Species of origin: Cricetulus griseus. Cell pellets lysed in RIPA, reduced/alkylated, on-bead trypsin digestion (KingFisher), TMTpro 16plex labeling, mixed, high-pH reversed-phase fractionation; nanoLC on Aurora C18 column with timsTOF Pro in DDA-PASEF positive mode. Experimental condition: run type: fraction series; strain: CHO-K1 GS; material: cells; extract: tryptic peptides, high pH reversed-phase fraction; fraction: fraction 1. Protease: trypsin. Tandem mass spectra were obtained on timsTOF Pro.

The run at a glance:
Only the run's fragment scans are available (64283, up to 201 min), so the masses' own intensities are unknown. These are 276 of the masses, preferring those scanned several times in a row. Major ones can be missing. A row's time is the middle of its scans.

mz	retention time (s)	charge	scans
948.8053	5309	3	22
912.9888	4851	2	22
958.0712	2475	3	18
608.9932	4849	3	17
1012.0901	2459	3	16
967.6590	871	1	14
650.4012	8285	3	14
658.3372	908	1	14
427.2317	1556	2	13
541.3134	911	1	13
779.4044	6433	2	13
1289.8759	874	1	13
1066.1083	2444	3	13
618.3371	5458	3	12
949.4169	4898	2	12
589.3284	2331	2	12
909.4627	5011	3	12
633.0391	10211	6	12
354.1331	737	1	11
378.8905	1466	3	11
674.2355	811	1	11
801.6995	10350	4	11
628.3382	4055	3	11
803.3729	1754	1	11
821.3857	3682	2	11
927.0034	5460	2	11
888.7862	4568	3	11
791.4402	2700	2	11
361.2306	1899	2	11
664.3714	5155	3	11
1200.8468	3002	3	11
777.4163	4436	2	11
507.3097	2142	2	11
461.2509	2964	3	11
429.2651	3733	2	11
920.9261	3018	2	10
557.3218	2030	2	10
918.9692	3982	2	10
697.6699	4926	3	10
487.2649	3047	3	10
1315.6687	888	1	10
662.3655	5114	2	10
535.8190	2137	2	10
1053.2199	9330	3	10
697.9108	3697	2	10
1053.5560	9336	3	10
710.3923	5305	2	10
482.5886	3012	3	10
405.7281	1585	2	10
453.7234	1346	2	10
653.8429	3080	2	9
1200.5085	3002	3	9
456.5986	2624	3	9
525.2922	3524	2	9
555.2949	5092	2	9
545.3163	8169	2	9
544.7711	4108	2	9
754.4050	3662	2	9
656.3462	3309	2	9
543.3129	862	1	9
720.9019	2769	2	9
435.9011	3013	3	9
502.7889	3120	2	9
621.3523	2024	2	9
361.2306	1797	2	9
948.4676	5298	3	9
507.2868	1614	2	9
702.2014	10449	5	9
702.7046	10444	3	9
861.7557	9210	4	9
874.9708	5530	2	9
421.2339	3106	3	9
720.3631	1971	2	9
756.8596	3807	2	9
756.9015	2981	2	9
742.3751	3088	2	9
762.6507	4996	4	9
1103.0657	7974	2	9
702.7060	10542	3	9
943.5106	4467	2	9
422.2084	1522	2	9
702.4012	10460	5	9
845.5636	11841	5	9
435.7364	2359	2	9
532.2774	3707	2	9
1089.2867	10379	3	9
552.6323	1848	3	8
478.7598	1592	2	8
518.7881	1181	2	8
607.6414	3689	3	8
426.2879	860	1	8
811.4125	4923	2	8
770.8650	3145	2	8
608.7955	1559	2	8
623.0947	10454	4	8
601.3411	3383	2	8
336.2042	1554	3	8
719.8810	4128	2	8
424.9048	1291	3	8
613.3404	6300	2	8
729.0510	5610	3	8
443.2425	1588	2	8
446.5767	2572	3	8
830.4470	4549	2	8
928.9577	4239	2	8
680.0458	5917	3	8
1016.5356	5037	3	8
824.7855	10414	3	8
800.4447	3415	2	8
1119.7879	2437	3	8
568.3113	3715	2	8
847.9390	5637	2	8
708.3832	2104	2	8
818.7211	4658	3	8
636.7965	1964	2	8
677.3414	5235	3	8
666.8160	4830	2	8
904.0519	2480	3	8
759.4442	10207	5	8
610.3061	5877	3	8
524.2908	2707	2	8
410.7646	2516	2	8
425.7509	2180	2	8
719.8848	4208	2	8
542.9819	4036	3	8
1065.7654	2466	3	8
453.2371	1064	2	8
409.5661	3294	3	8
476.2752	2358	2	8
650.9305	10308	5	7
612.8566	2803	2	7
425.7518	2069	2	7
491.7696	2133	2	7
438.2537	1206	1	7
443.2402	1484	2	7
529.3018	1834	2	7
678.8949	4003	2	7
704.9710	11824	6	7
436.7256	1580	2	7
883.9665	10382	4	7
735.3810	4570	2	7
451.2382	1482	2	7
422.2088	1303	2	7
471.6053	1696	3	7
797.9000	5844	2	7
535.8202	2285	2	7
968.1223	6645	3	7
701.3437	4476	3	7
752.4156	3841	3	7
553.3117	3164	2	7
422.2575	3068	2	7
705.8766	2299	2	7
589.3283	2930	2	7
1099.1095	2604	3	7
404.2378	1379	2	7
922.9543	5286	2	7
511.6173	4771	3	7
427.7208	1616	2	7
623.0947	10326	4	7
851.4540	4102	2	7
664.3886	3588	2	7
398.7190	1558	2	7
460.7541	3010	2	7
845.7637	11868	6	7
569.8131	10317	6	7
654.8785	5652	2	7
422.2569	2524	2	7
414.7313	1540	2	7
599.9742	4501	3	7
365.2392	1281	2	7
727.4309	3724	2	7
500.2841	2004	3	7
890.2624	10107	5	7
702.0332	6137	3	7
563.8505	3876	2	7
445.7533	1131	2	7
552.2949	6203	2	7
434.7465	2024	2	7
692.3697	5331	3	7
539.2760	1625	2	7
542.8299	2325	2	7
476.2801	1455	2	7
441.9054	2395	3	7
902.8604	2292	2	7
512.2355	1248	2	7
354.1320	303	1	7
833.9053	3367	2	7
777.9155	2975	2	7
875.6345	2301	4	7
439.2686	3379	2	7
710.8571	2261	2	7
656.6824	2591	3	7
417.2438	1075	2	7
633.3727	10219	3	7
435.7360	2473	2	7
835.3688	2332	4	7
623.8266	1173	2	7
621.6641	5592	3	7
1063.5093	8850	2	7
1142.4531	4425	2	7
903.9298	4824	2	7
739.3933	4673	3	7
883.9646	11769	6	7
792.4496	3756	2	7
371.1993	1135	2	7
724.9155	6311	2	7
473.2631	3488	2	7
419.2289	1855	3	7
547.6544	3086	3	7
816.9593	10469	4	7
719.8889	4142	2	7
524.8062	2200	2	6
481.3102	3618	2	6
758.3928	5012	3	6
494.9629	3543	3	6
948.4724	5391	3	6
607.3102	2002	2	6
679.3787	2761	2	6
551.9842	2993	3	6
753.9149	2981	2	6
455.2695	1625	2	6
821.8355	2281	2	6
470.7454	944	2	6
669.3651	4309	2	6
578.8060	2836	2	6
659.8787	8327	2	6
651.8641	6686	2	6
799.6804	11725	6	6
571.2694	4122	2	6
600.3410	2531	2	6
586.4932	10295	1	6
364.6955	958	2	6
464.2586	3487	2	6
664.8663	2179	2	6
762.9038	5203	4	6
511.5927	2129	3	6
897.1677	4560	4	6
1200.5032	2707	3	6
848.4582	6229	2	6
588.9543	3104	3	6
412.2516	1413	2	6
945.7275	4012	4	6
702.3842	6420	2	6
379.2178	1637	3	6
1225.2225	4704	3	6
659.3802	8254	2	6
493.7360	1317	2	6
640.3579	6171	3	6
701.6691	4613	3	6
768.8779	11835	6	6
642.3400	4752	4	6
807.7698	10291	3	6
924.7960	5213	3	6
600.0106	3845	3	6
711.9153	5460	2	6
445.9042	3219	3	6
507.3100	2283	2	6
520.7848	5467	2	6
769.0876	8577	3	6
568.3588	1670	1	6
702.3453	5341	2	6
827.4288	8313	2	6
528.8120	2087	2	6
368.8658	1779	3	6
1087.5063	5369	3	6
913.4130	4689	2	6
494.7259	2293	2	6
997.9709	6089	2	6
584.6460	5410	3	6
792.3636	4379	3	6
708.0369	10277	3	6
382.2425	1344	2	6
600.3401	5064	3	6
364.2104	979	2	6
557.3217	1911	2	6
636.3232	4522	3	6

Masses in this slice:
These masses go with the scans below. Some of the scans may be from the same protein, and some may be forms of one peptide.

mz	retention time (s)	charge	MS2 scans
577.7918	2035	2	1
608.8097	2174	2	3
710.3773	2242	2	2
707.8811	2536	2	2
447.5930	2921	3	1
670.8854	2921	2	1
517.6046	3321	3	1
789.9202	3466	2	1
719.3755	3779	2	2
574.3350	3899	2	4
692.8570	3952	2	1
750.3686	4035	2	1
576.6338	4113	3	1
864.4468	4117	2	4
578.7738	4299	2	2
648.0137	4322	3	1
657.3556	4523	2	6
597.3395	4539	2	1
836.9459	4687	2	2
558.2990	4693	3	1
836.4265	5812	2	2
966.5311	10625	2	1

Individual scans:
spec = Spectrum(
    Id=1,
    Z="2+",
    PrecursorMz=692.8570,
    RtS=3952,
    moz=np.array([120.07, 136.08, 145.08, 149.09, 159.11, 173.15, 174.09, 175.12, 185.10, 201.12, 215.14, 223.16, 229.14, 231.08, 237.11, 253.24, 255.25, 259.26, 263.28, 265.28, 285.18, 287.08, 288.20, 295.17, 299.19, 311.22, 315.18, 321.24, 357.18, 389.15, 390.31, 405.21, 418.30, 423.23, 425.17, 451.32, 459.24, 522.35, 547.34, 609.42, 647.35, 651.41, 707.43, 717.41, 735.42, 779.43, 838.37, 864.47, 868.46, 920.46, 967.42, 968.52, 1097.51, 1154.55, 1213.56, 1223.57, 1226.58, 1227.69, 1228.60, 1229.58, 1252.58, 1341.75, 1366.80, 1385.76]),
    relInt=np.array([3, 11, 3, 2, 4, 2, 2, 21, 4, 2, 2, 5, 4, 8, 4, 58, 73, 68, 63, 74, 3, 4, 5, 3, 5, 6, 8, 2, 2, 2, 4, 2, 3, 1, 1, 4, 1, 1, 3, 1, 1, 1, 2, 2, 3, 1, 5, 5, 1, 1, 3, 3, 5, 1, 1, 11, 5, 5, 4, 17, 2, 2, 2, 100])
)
Ranking:
1) [TMTpro]-LETSC[Carbamidomethyl]SDIR (moderate)
Source protein: Dynactin subunit 1 (A0A8C2LRX9), if the peptide is right
Fragment annotation:
175.12,y1
288.20,y2
390.31,a1
418.30,b1
547.34,b2
717.41,b4-H2O
735.42,b4
838.37,y7
967.42,y8
1097.51,b7

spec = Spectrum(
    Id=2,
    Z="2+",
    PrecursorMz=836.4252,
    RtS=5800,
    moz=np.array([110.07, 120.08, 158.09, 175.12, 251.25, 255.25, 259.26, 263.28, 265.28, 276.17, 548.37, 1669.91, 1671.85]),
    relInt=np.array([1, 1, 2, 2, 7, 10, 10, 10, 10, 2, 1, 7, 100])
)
Ranking:
1) [TMTpro]-AGEDFSIVASDTR (weak)
Source protein: Proteasome subunit beta (Psmb1, A0A8C2LRC0), if the peptide is right
Fragment annotation:
120.08,immonium F
158.09,y1-NH3
175.12,y1
276.17,y2
1671.85,parent

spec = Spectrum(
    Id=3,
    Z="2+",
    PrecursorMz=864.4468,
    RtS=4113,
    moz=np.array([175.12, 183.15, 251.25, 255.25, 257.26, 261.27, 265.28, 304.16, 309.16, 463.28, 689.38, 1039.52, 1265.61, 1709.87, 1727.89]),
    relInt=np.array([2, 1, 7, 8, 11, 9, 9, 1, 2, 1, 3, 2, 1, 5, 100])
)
Ranking:
1) [TMTpro]-GTPEPGPINAADER (strong)
Source protein: Aspartyl aminopeptidase (Dnpep, A0A9J7F7L7)
Fragment annotation:
175.12,y1
304.16,y2
463.28,b2
689.38,b4
1039.52,y10
1265.61,y12
1727.89,parent

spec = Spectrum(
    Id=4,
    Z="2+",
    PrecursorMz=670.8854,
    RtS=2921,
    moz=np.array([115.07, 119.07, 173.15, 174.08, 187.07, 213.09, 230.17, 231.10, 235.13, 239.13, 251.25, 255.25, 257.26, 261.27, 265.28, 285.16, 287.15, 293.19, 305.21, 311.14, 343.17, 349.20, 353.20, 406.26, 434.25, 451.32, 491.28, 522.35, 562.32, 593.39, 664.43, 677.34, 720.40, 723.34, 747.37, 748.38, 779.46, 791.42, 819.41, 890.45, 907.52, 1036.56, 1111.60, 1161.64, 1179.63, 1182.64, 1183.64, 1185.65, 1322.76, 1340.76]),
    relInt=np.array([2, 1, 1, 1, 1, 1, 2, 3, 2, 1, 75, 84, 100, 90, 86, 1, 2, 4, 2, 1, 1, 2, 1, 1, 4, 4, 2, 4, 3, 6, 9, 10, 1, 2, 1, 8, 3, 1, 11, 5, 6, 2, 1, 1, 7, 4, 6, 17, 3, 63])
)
Ranking:
1) [TMTpro]-EGADAAAK[TMTpro] (strong)
Source protein: Dynactin subunit 1 (A0A8C2LRX9)
Fragment annotation:
305.21,tag ion
406.26,a1
434.25,b1
451.32,y1
491.28,b2
522.35,y2
562.32,b3
593.39,y3
664.43,y4
677.34,b4
748.38,b5
779.46,y5
791.42,a6
819.41,b6
890.45,b7
907.52,y7
1340.76,parent

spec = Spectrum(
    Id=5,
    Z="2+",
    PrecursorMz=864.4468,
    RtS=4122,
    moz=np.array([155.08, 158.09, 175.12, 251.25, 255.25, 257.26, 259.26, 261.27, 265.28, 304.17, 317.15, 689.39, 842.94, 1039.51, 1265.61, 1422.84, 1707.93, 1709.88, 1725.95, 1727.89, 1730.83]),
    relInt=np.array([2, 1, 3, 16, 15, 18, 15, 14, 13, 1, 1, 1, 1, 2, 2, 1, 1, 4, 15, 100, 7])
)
Same precursor as scan 3 and at about the same time. Shared peaks include scan 3's b4, y1, y2, y10 and y12.
Ranking:
1) [TMTpro]-GTPEPGPINAADER (strong)
Source protein: Aspartyl aminopeptidase (Dnpep, A0A9J7F7L7)
Fragment annotation:
158.09,y1-NH3
175.12,y1
304.17,y2
689.39,b4
1039.51,y10
1265.61,y12
1727.89,parent

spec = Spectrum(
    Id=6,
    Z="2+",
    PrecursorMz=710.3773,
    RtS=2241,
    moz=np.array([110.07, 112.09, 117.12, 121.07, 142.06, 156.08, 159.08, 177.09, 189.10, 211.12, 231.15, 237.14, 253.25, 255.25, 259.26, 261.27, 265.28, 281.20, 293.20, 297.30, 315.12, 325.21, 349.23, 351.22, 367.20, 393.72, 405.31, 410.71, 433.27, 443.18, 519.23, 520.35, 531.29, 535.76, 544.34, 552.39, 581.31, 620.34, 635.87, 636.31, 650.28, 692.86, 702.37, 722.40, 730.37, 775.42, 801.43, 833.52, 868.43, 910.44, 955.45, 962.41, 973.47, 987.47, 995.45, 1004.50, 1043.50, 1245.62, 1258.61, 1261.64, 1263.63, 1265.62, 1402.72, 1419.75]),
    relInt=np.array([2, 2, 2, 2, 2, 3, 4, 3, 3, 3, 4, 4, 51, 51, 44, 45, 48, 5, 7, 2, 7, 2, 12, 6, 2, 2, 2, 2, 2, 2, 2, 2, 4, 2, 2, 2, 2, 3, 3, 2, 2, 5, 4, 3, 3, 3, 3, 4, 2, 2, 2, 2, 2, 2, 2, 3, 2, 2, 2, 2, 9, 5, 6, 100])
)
Ranking:
1) [TMTpro]-QEQQADLQR (strong)
Source protein: Dynactin subunit 1 (A0A8C2LRX9)
Fragment annotation:
433.27,b1
531.29,y4
730.37,y6
987.47,y8
1004.50,b6
1245.62,b8

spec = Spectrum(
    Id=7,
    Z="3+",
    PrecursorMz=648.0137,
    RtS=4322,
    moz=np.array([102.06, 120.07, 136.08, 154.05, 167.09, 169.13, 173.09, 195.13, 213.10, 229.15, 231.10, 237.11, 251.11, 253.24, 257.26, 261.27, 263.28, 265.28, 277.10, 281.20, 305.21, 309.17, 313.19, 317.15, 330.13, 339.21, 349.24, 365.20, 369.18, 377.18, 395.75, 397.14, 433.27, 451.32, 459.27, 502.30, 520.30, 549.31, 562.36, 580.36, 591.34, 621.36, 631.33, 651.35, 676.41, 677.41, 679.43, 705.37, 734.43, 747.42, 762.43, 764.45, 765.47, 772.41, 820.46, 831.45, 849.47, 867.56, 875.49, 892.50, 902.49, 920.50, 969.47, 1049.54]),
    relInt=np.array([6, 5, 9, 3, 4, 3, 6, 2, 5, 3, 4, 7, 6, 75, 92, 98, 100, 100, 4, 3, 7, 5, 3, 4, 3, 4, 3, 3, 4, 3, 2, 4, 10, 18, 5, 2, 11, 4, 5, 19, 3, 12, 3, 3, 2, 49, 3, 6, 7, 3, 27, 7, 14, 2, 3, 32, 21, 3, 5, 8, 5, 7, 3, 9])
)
Ranking:
1) [TMTpro]-QSELSAEESPEK[TMTpro] (very strong)
Source protein: Coiled-coil domain-containing protein 93 (Ccdc93, G3H5F2)
Fragment annotation:
102.06,immonium E
305.21,tag ion
330.13,AEE internal
339.21,y3(2+)
433.27,b1
451.32,y1
502.30,b2-H2O
520.30,b2
562.36,y2-H2O
580.36,y2
621.36,a3
631.33,b3-H2O
677.41,y3
734.43,a4
747.42,y4-NH3
762.43,b4
764.45,y4
831.45,b5-H2O
849.47,b5
875.49,y5-H2O
902.49,b6-H2O
920.50,b6
1049.54,b7

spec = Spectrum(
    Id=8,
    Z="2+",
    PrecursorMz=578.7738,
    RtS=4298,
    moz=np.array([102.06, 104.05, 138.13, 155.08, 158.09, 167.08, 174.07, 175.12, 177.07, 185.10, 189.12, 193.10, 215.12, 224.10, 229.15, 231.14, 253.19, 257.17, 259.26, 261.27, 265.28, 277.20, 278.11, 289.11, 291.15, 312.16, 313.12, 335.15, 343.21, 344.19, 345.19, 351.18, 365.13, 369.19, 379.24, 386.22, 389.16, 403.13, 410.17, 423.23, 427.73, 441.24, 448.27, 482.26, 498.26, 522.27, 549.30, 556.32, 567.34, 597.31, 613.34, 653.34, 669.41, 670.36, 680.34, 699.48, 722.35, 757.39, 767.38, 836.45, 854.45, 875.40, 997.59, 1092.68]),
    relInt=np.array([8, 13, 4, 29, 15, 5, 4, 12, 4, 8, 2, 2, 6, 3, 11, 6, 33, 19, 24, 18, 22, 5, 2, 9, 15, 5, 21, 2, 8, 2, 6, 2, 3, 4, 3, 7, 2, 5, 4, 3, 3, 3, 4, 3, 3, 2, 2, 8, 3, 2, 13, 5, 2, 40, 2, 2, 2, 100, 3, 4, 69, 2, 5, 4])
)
Ranking:
1) [Acetyl]-MEPSGGGLGPGR (very strong)
Source protein: Protein diaphanous homolog 1 (Diaph1, A0A9J7J7U5)
Fragment annotation:
102.06,immonium E
104.05,immonium M
155.08,GP internal
158.09,y1-NH3
175.12,y1
215.12,y2-NH3
312.16,y3-NH3
369.19,y4-NH3
386.22,y4
427.73,y10(2+)
556.32,y6
613.34,y7
653.34,y8-NH3
670.36,y8
757.39,y9
836.45,y10-H2O
854.45,y10

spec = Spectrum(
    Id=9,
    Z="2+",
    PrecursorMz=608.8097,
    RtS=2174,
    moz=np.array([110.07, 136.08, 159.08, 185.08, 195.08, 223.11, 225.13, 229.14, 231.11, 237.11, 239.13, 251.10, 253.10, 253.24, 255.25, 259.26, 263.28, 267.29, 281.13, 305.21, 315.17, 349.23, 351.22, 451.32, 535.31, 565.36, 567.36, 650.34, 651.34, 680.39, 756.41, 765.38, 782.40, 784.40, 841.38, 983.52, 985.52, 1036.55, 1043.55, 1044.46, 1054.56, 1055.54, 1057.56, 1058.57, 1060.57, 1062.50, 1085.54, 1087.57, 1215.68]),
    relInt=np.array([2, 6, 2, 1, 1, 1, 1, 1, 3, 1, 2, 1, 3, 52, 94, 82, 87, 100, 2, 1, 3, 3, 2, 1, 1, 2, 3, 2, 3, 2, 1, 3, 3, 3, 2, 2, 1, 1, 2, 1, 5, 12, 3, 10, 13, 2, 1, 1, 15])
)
Ranking:
1) [TMTpro]-ASYASEER (very weak)
Source protein: Vacuolar protein sorting-associated protein 16 homolog (Vps16, G3H445), if the peptide is right
Fragment annotation:
136.08,immonium Y
305.21,tag ion
784.40,b5
841.38,y7

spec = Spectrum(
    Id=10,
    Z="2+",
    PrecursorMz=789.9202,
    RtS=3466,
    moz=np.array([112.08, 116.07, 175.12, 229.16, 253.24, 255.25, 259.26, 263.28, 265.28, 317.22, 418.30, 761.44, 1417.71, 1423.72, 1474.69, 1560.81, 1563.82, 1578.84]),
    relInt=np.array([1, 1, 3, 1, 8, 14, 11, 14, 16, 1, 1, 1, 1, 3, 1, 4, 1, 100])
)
Ranking:
1) [TMTpro]-LTNQQEASVER (moderate)
Source protein: Dynactin subunit 1 (A0A8C2LRX9), if the peptide is right
Fragment annotation:
175.12,y1
418.30,b1
761.44,b4
1578.84,parent

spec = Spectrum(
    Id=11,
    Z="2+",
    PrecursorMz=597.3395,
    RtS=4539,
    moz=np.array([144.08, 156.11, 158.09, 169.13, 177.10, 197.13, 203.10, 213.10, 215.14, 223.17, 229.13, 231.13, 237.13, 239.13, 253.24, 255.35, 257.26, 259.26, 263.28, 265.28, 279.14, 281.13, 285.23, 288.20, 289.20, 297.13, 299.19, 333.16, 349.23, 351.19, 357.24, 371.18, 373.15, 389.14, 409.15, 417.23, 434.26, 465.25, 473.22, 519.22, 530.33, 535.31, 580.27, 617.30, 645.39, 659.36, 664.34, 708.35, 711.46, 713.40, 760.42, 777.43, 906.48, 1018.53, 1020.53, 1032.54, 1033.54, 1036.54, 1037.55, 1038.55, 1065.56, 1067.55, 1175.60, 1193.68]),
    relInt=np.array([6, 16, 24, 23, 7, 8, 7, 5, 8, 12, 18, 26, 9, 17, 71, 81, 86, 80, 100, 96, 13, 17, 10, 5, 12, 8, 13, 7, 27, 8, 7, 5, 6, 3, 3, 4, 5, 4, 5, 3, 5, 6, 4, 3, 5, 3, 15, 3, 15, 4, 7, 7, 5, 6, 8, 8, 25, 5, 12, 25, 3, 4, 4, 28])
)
Ranking:
1) [TMTpro]-ETELELR (strong)
Source protein: Dynactin subunit 1 (A0A8C2LRX9)
Fragment annotation:
158.09,y1-NH3
288.20,y2
434.26,b1
530.33,y4
535.31,b2
664.34,b3
760.42,y6
777.43,b4
906.48,b5
1193.68,parent

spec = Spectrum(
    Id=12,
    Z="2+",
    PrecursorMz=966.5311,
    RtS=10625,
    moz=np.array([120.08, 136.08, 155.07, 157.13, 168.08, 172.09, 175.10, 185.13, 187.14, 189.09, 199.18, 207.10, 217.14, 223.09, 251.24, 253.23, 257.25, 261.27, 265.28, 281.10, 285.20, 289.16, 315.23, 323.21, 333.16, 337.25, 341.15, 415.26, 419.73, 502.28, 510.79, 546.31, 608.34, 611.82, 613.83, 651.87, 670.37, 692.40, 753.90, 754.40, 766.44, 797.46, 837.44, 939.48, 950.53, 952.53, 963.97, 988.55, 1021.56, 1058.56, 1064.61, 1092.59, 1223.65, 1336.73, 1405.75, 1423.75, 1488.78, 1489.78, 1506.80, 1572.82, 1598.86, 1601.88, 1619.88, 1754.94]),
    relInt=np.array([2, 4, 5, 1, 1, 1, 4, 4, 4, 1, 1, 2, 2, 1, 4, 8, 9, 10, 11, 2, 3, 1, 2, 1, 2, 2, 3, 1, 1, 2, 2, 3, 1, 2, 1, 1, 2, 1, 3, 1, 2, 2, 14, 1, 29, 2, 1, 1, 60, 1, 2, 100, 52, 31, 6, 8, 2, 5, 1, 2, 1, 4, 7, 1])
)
Ranking:
1) [TMTpro]-AMTTGAIAAMLSTILY (very strong)
Source protein: Proteasome subunit beta (Psmb1, A0A8C2LRC0)
Fragment annotation:
136.08,immonium Y
157.13,AI-CO internal
185.13,AI internal
415.26,LSTI internal
608.34,b3
837.44,b6
950.53,b7
1021.56,b8
1064.61,a9
1092.59,b9
1223.65,b10
1336.73,b11
1405.75,b12-H2O
1423.75,b12
1506.80,b13-H2O
1619.88,b14-H2O

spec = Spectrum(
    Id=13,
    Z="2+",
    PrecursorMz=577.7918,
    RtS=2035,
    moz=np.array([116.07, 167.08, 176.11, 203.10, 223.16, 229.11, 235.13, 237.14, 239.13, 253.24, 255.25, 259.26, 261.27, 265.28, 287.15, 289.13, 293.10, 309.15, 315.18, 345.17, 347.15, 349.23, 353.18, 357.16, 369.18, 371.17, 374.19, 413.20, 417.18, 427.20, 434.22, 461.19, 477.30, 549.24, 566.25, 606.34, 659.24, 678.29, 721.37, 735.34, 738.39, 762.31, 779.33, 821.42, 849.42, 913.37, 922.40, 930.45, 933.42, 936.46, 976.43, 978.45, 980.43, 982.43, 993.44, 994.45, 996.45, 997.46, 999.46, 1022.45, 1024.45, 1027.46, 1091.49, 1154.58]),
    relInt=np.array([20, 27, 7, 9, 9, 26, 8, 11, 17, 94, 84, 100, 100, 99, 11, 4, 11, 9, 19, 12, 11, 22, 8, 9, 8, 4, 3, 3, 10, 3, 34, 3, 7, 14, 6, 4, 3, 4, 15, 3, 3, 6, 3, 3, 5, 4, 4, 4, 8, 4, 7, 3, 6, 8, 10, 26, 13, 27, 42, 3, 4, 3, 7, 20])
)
Ranking:
1) [TMTpro]-ATEDQMR (strong)
Source protein: Vacuolar protein sorting-associated protein 16 homolog (Vps16, G3H445)
Fragment annotation:
289.13,y2-NH3
417.18,y3-NH3
434.22,y3
477.30,b2
549.24,y4
606.34,b3
678.29,y5
721.37,b4
762.31,y6-NH3
779.33,y6
849.42,b5
1154.58,parent

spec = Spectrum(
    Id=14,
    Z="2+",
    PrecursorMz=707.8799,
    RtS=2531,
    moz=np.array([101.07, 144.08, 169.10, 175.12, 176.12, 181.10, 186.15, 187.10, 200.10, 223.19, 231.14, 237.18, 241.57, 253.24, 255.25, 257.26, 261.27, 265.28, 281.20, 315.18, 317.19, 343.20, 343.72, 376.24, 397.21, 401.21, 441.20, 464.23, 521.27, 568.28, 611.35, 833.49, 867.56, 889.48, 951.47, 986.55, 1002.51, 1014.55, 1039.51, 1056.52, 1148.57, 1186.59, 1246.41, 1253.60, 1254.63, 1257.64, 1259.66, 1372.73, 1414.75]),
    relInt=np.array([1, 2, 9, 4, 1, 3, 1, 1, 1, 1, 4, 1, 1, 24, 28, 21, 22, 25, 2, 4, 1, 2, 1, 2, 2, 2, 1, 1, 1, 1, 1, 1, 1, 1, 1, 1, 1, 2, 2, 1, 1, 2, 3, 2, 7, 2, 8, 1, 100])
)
Ranking:
1) [TMTpro]-AAPAAQAEPER (strong)
Source protein: Neuralized-like protein 4 (Neurl4, A0A8C2LM41)
Fragment annotation:
175.12,y1
376.24,b1
401.21,y3
986.55,a8
1014.55,b8
1039.51,y10
1414.75,parent

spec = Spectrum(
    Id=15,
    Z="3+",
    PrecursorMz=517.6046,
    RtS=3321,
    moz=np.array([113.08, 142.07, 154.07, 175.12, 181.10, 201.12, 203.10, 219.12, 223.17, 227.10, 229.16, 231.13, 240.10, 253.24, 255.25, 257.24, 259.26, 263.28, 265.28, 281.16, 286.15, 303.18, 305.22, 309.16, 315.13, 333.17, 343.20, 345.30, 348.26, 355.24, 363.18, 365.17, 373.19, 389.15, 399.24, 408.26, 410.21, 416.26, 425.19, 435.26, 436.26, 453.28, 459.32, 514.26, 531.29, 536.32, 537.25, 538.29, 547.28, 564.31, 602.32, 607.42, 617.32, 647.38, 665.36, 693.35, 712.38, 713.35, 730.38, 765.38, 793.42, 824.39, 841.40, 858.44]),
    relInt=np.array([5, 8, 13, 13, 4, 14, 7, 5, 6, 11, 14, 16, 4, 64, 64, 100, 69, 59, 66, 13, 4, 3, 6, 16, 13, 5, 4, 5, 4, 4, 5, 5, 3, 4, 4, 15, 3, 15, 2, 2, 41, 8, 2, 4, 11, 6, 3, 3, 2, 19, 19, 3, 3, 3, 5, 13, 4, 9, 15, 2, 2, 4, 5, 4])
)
Relative to scan 6, the neutral mass is about 131.05 Da heavier. Recurring here: scan 6's y4 and y6. Shifted by that mass: that scan's b1 to 564.31 (b2 here).
Ranking:
1) [TMTpro]-MQEQQADLQR (very strong)
Source protein: Dynactin subunit 1 (A0A8C2LRX9)
Fragment annotation:
175.12,y1
286.15,y2-NH3
305.22,tag ion
315.13,QAD internal
408.26,a1
416.26,y3
436.26,b1
514.26,y4-NH3
531.29,y4
536.32,a2
547.28,b2-NH3
564.31,b2
602.32,y5
665.36,a3
693.35,b3
712.38,y6-H2O
713.35,y6-NH3
730.38,y6
858.44,y7

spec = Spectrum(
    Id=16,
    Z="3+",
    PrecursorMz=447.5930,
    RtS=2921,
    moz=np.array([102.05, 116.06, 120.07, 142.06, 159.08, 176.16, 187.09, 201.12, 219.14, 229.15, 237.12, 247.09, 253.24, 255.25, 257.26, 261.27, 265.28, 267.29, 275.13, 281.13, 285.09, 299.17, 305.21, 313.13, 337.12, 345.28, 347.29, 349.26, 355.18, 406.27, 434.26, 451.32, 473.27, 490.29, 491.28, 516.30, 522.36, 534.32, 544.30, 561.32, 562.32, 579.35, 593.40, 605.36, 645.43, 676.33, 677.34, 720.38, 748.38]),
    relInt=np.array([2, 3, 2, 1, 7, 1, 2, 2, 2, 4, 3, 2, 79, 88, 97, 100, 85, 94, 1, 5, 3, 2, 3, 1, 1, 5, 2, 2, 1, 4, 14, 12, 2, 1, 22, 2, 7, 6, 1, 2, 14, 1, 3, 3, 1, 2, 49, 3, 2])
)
The same neutral mass as scan 4, at another charge and at about the same time. Shared peaks include that scan's b1, b2, b3, b4, b5, y1, y2 and y3.
Ranking:
1) [TMTpro]-EGADAAAK[TMTpro] (very strong)
Source protein: Dynactin subunit 1 (A0A8C2LRX9)
Fragment annotation:
305.21,tag ion
406.27,a1
434.26,b1
451.32,y1
473.27,b2-H2O
491.28,b2
522.36,y2
534.32,a3
544.30,b3-H2O
562.32,b3
593.40,y3
677.34,b4
720.38,a5
748.38,b5

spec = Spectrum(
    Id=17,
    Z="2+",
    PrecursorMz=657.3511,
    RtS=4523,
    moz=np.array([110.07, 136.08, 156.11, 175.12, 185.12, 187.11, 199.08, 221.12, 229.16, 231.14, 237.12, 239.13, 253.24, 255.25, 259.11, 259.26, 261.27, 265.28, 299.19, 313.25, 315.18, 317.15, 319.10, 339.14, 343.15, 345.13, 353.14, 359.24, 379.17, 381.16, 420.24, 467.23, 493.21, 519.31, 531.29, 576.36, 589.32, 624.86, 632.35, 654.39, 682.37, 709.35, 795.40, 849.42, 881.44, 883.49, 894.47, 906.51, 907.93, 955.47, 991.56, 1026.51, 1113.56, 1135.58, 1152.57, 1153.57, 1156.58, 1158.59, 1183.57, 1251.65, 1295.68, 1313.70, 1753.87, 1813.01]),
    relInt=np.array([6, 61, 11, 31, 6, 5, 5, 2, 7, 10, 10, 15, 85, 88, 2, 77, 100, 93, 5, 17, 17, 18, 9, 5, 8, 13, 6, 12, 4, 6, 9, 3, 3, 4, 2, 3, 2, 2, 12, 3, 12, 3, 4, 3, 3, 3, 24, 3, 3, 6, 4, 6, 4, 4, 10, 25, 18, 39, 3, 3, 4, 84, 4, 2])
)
Ranking:
1) [TMTpro]-DVYTGDALR (very strong)
Source protein: Proteasome subunit beta (Psmb1, A0A8C2LRC0)
Fragment annotation:
136.08,immonium Y
175.12,y1
359.24,y3
420.24,b1
519.31,b2
531.29,y5
654.39,a3
682.37,b3
795.40,y7
894.47,y8
955.47,b6
1026.51,b7
1313.70,parent

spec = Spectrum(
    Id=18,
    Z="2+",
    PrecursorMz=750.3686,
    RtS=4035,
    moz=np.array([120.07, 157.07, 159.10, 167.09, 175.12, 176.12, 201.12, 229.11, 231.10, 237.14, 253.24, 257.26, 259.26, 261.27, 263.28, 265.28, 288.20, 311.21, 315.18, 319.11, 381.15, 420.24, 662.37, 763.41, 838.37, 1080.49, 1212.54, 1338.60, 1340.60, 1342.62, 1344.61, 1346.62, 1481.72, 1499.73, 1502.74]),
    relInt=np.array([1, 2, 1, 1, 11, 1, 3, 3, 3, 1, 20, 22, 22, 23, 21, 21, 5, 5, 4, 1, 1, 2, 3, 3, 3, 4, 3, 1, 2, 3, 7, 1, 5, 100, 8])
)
Ranking:
1) [TMTpro]-DLETSC[Carbamidomethyl]SDIR (strong)
Source protein: Dynactin subunit 1 (A0A8C2LRX9)
Fragment annotation:
175.12,y1
288.20,y2
420.24,b1
662.37,b3
763.41,b4
838.37,y7
1080.49,y9
1212.54,b8
1499.73,parent

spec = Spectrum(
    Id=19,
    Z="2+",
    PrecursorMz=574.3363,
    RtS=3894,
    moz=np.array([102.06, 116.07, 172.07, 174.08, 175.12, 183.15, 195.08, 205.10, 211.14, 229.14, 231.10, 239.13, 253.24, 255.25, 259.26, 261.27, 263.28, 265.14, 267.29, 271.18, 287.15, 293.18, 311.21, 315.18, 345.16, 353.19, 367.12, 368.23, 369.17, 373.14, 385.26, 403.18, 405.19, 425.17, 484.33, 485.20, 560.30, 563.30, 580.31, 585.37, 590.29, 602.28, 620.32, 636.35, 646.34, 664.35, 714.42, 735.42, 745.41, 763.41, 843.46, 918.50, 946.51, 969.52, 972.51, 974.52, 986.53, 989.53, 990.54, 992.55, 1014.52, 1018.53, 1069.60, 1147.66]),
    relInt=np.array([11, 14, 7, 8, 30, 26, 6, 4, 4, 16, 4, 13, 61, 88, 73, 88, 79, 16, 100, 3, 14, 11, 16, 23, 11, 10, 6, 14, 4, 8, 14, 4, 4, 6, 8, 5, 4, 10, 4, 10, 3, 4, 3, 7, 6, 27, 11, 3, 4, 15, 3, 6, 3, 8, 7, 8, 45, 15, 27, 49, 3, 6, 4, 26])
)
Ranking:
1) [TMTpro]-EETVPLR (strong)
Source protein: Proteasome subunit beta (Psmb1, A0A8C2LRC0)
Fragment annotation:
175.12,y1
271.18,y2-NH3
368.23,y3-NH3
385.26,y3
484.33,y4
563.30,b2
585.37,y5
636.35,a3
646.34,b3-H2O
664.35,b3
714.42,y6
735.42,a4
745.41,b4-H2O
763.41,b4
1147.66,parent

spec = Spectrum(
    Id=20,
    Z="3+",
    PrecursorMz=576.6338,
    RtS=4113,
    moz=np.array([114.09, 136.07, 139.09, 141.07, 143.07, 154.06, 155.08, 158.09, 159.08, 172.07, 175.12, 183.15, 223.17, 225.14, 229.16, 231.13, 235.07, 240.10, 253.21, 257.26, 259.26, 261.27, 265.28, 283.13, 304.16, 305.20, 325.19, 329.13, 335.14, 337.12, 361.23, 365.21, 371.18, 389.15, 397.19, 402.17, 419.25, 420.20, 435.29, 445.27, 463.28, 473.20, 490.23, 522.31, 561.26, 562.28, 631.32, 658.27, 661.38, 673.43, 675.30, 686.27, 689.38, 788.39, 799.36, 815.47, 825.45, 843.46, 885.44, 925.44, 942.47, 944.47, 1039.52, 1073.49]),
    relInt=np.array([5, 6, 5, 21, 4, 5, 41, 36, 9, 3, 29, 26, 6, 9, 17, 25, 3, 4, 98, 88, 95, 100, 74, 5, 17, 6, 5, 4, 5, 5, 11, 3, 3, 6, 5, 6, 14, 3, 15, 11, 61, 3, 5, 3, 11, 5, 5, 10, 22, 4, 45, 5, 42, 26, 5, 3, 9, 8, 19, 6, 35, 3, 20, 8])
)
Same neutral mass as scan 3, at another charge and at about the same time. Recurring here: that scan's b2, b4, y1, y2 and y10.
Ranking:
1) [TMTpro]-GTPEPGPINAADER (very strong)
Source protein: Aspartyl aminopeptidase (Dnpep, A0A9J7F7L7)
Fragment annotation:
158.09,y1-NH3
175.12,y1
304.16,y2
325.19,PIN internal
402.17,y3-NH3
435.29,a2
445.27,b2-H2O
463.28,b2
473.20,y4-NH3
490.23,y4
561.26,y5
658.27,y6-NH3
661.38,a4
675.30,y6
689.38,b4
788.39,y7
825.45,b6-H2O
843.46,b6
885.44,y8
925.44,y9-NH3
942.47,y9
1039.52,y10

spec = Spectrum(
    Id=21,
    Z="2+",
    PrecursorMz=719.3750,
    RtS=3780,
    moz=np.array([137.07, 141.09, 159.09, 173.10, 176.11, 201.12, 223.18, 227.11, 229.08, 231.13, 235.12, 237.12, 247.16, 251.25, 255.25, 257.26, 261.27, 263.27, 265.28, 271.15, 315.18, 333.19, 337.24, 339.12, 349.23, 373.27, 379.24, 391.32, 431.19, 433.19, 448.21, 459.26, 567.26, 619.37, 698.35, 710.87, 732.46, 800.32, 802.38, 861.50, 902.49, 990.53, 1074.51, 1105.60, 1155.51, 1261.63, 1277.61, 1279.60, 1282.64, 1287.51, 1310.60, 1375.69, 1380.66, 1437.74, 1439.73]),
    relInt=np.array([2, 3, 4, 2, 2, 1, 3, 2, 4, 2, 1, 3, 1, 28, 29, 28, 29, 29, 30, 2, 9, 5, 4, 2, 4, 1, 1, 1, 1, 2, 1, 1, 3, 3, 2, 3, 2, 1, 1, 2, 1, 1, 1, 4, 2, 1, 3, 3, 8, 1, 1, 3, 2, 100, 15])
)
Ranking:
1) [TMTpro]-NVTLEEDGTR (strong)
Source protein: Neuralized-like protein 4 (Neurl4, A0A8C2LM41)
Fragment annotation:
315.18,y3-H2O
333.19,y3
431.19,y4-NH3
448.21,y4
619.37,b3
710.87,parent-NH3(2+)
732.46,b4
861.50,b5
990.53,b6
1437.74,parent

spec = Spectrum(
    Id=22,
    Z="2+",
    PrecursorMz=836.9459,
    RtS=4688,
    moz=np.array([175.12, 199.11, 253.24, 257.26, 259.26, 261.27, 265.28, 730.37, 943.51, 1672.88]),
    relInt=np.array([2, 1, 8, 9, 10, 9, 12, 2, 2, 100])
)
Ranking:
1) [TMTpro]-GPEGQGLPEVETR (weak)
Source protein: Coiled-coil domain-containing protein 93 (Ccdc93, G3H5F2), if the peptide is right
Fragment annotation:
175.12,y1
730.37,y6
943.51,b7
1672.88,parent

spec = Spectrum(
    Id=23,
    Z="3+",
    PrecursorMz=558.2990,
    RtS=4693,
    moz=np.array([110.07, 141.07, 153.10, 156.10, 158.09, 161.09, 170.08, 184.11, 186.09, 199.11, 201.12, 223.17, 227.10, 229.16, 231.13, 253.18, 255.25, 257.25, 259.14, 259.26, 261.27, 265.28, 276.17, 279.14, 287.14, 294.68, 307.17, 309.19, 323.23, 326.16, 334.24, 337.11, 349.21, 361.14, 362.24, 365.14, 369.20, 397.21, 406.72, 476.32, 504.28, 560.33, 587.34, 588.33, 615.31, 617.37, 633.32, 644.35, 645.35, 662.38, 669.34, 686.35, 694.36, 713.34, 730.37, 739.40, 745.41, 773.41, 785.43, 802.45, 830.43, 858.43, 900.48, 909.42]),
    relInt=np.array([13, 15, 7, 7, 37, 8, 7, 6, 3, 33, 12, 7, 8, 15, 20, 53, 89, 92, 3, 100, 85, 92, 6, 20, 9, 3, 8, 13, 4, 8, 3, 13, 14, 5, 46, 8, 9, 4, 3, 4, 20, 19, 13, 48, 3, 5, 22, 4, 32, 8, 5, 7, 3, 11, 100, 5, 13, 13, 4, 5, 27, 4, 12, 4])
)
Ranking:
1) [TMTpro]-GPEGQGLPEVETR (very strong)
Source protein: Coiled-coil domain-containing protein 93 (Ccdc93, G3H5F2)
Fragment annotation:
158.09,y1-NH3
259.14,y2-NH3
276.17,y2
334.24,a1
362.24,b1
397.21,GLPE internal
504.28,y4
560.33,a3
588.33,b3
615.31,y5-H2O
633.32,y5
645.35,b4
713.34,y6-NH3
730.37,y6
745.41,a5
773.41,b5
830.43,b6
900.48,y8

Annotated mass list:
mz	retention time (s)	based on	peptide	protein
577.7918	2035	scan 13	[TMTpro]-ATEDQMR	Vps16
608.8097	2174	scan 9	[TMTpro]-ASYASEER (only a guess)	Vps16, if the peptide is right
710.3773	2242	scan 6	[TMTpro]-QEQQADLQR	Dynactin subunit 1 (A0A8C2LRX9)
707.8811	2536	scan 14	[TMTpro]-AAPAAQAEPER	Neurl4
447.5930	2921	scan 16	[TMTpro]-EGADAAAK[TMTpro]	Dynactin subunit 1 (A0A8C2LRX9)
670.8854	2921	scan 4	[TMTpro]-EGADAAAK[TMTpro]	Dynactin subunit 1 (A0A8C2LRX9)
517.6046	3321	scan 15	[TMTpro]-MQEQQADLQR	Dynactin subunit 1 (A0A8C2LRX9)
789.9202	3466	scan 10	[TMTpro]-LTNQQEASVER (uncertain)	Dynactin subunit 1 (A0A8C2LRX9), if the peptide is right
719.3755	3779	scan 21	[TMTpro]-NVTLEEDGTR	Neurl4
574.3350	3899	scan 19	[TMTpro]-EETVPLR	Psmb1
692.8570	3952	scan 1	[TMTpro]-LETSC[Carbamidomethyl]SDIR (uncertain)	Dynactin subunit 1 (A0A8C2LRX9), if the peptide is right
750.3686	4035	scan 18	[TMTpro]-DLETSC[Carbamidomethyl]SDIR	Dynactin subunit 1 (A0A8C2LRX9)
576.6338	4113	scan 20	[TMTpro]-GTPEPGPINAADER	Dnpep
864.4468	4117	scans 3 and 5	[TMTpro]-GTPEPGPINAADER	Dnpep
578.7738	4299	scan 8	[Acetyl]-MEPSGGGLGPGR	Diaph1
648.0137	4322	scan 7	[TMTpro]-QSELSAEESPEK[TMTpro]	Ccdc93
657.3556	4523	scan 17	[TMTpro]-DVYTGDALR	Psmb1
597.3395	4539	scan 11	[TMTpro]-ETELELR	Dynactin subunit 1 (A0A8C2LRX9)
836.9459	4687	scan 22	[TMTpro]-GPEGQGLPEVETR (uncertain)	Ccdc93, if the peptide is right
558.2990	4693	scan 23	[TMTpro]-GPEGQGLPEVETR	Ccdc93
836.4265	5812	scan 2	[TMTpro]-AGEDFSIVASDTR (uncertain)	Psmb1, if the peptide is right
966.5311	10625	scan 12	[TMTpro]-AMTTGAIAAMLSTILY	Psmb1

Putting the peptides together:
- Scans 4, 6, 11, 15, 16 and 18: 5 peptides of Dynactin subunit 1 (A0A8C2LRX9). These scans cover residues 120-127, 265-274, 480-486 and 786-795 of its 1281 residues. Scans 1 and 10 may belong here too.
- Scans 7 and 23: 2 peptides of Coiled-coil domain-containing protein 93 (Ccdc93, G3H5F2). These scans cover residues 6-18 and 297-308 of its 627 residues. Scan 22 may belong here too.
- Scans 12, 17 and 19: 3 peptides of Proteasome subunit beta (Psmb1, A0A8C2LRC0). These scans cover residues 109-124, 213-221 and 232-238 of its 240 residues. Scan 2 may belong here too.
- Scans 14 and 21: 2 peptides of Neuralized-like protein 4 (Neurl4, A0A8C2LM41). These scans cover residues 512-522 and 925-934 of its 1564 residues.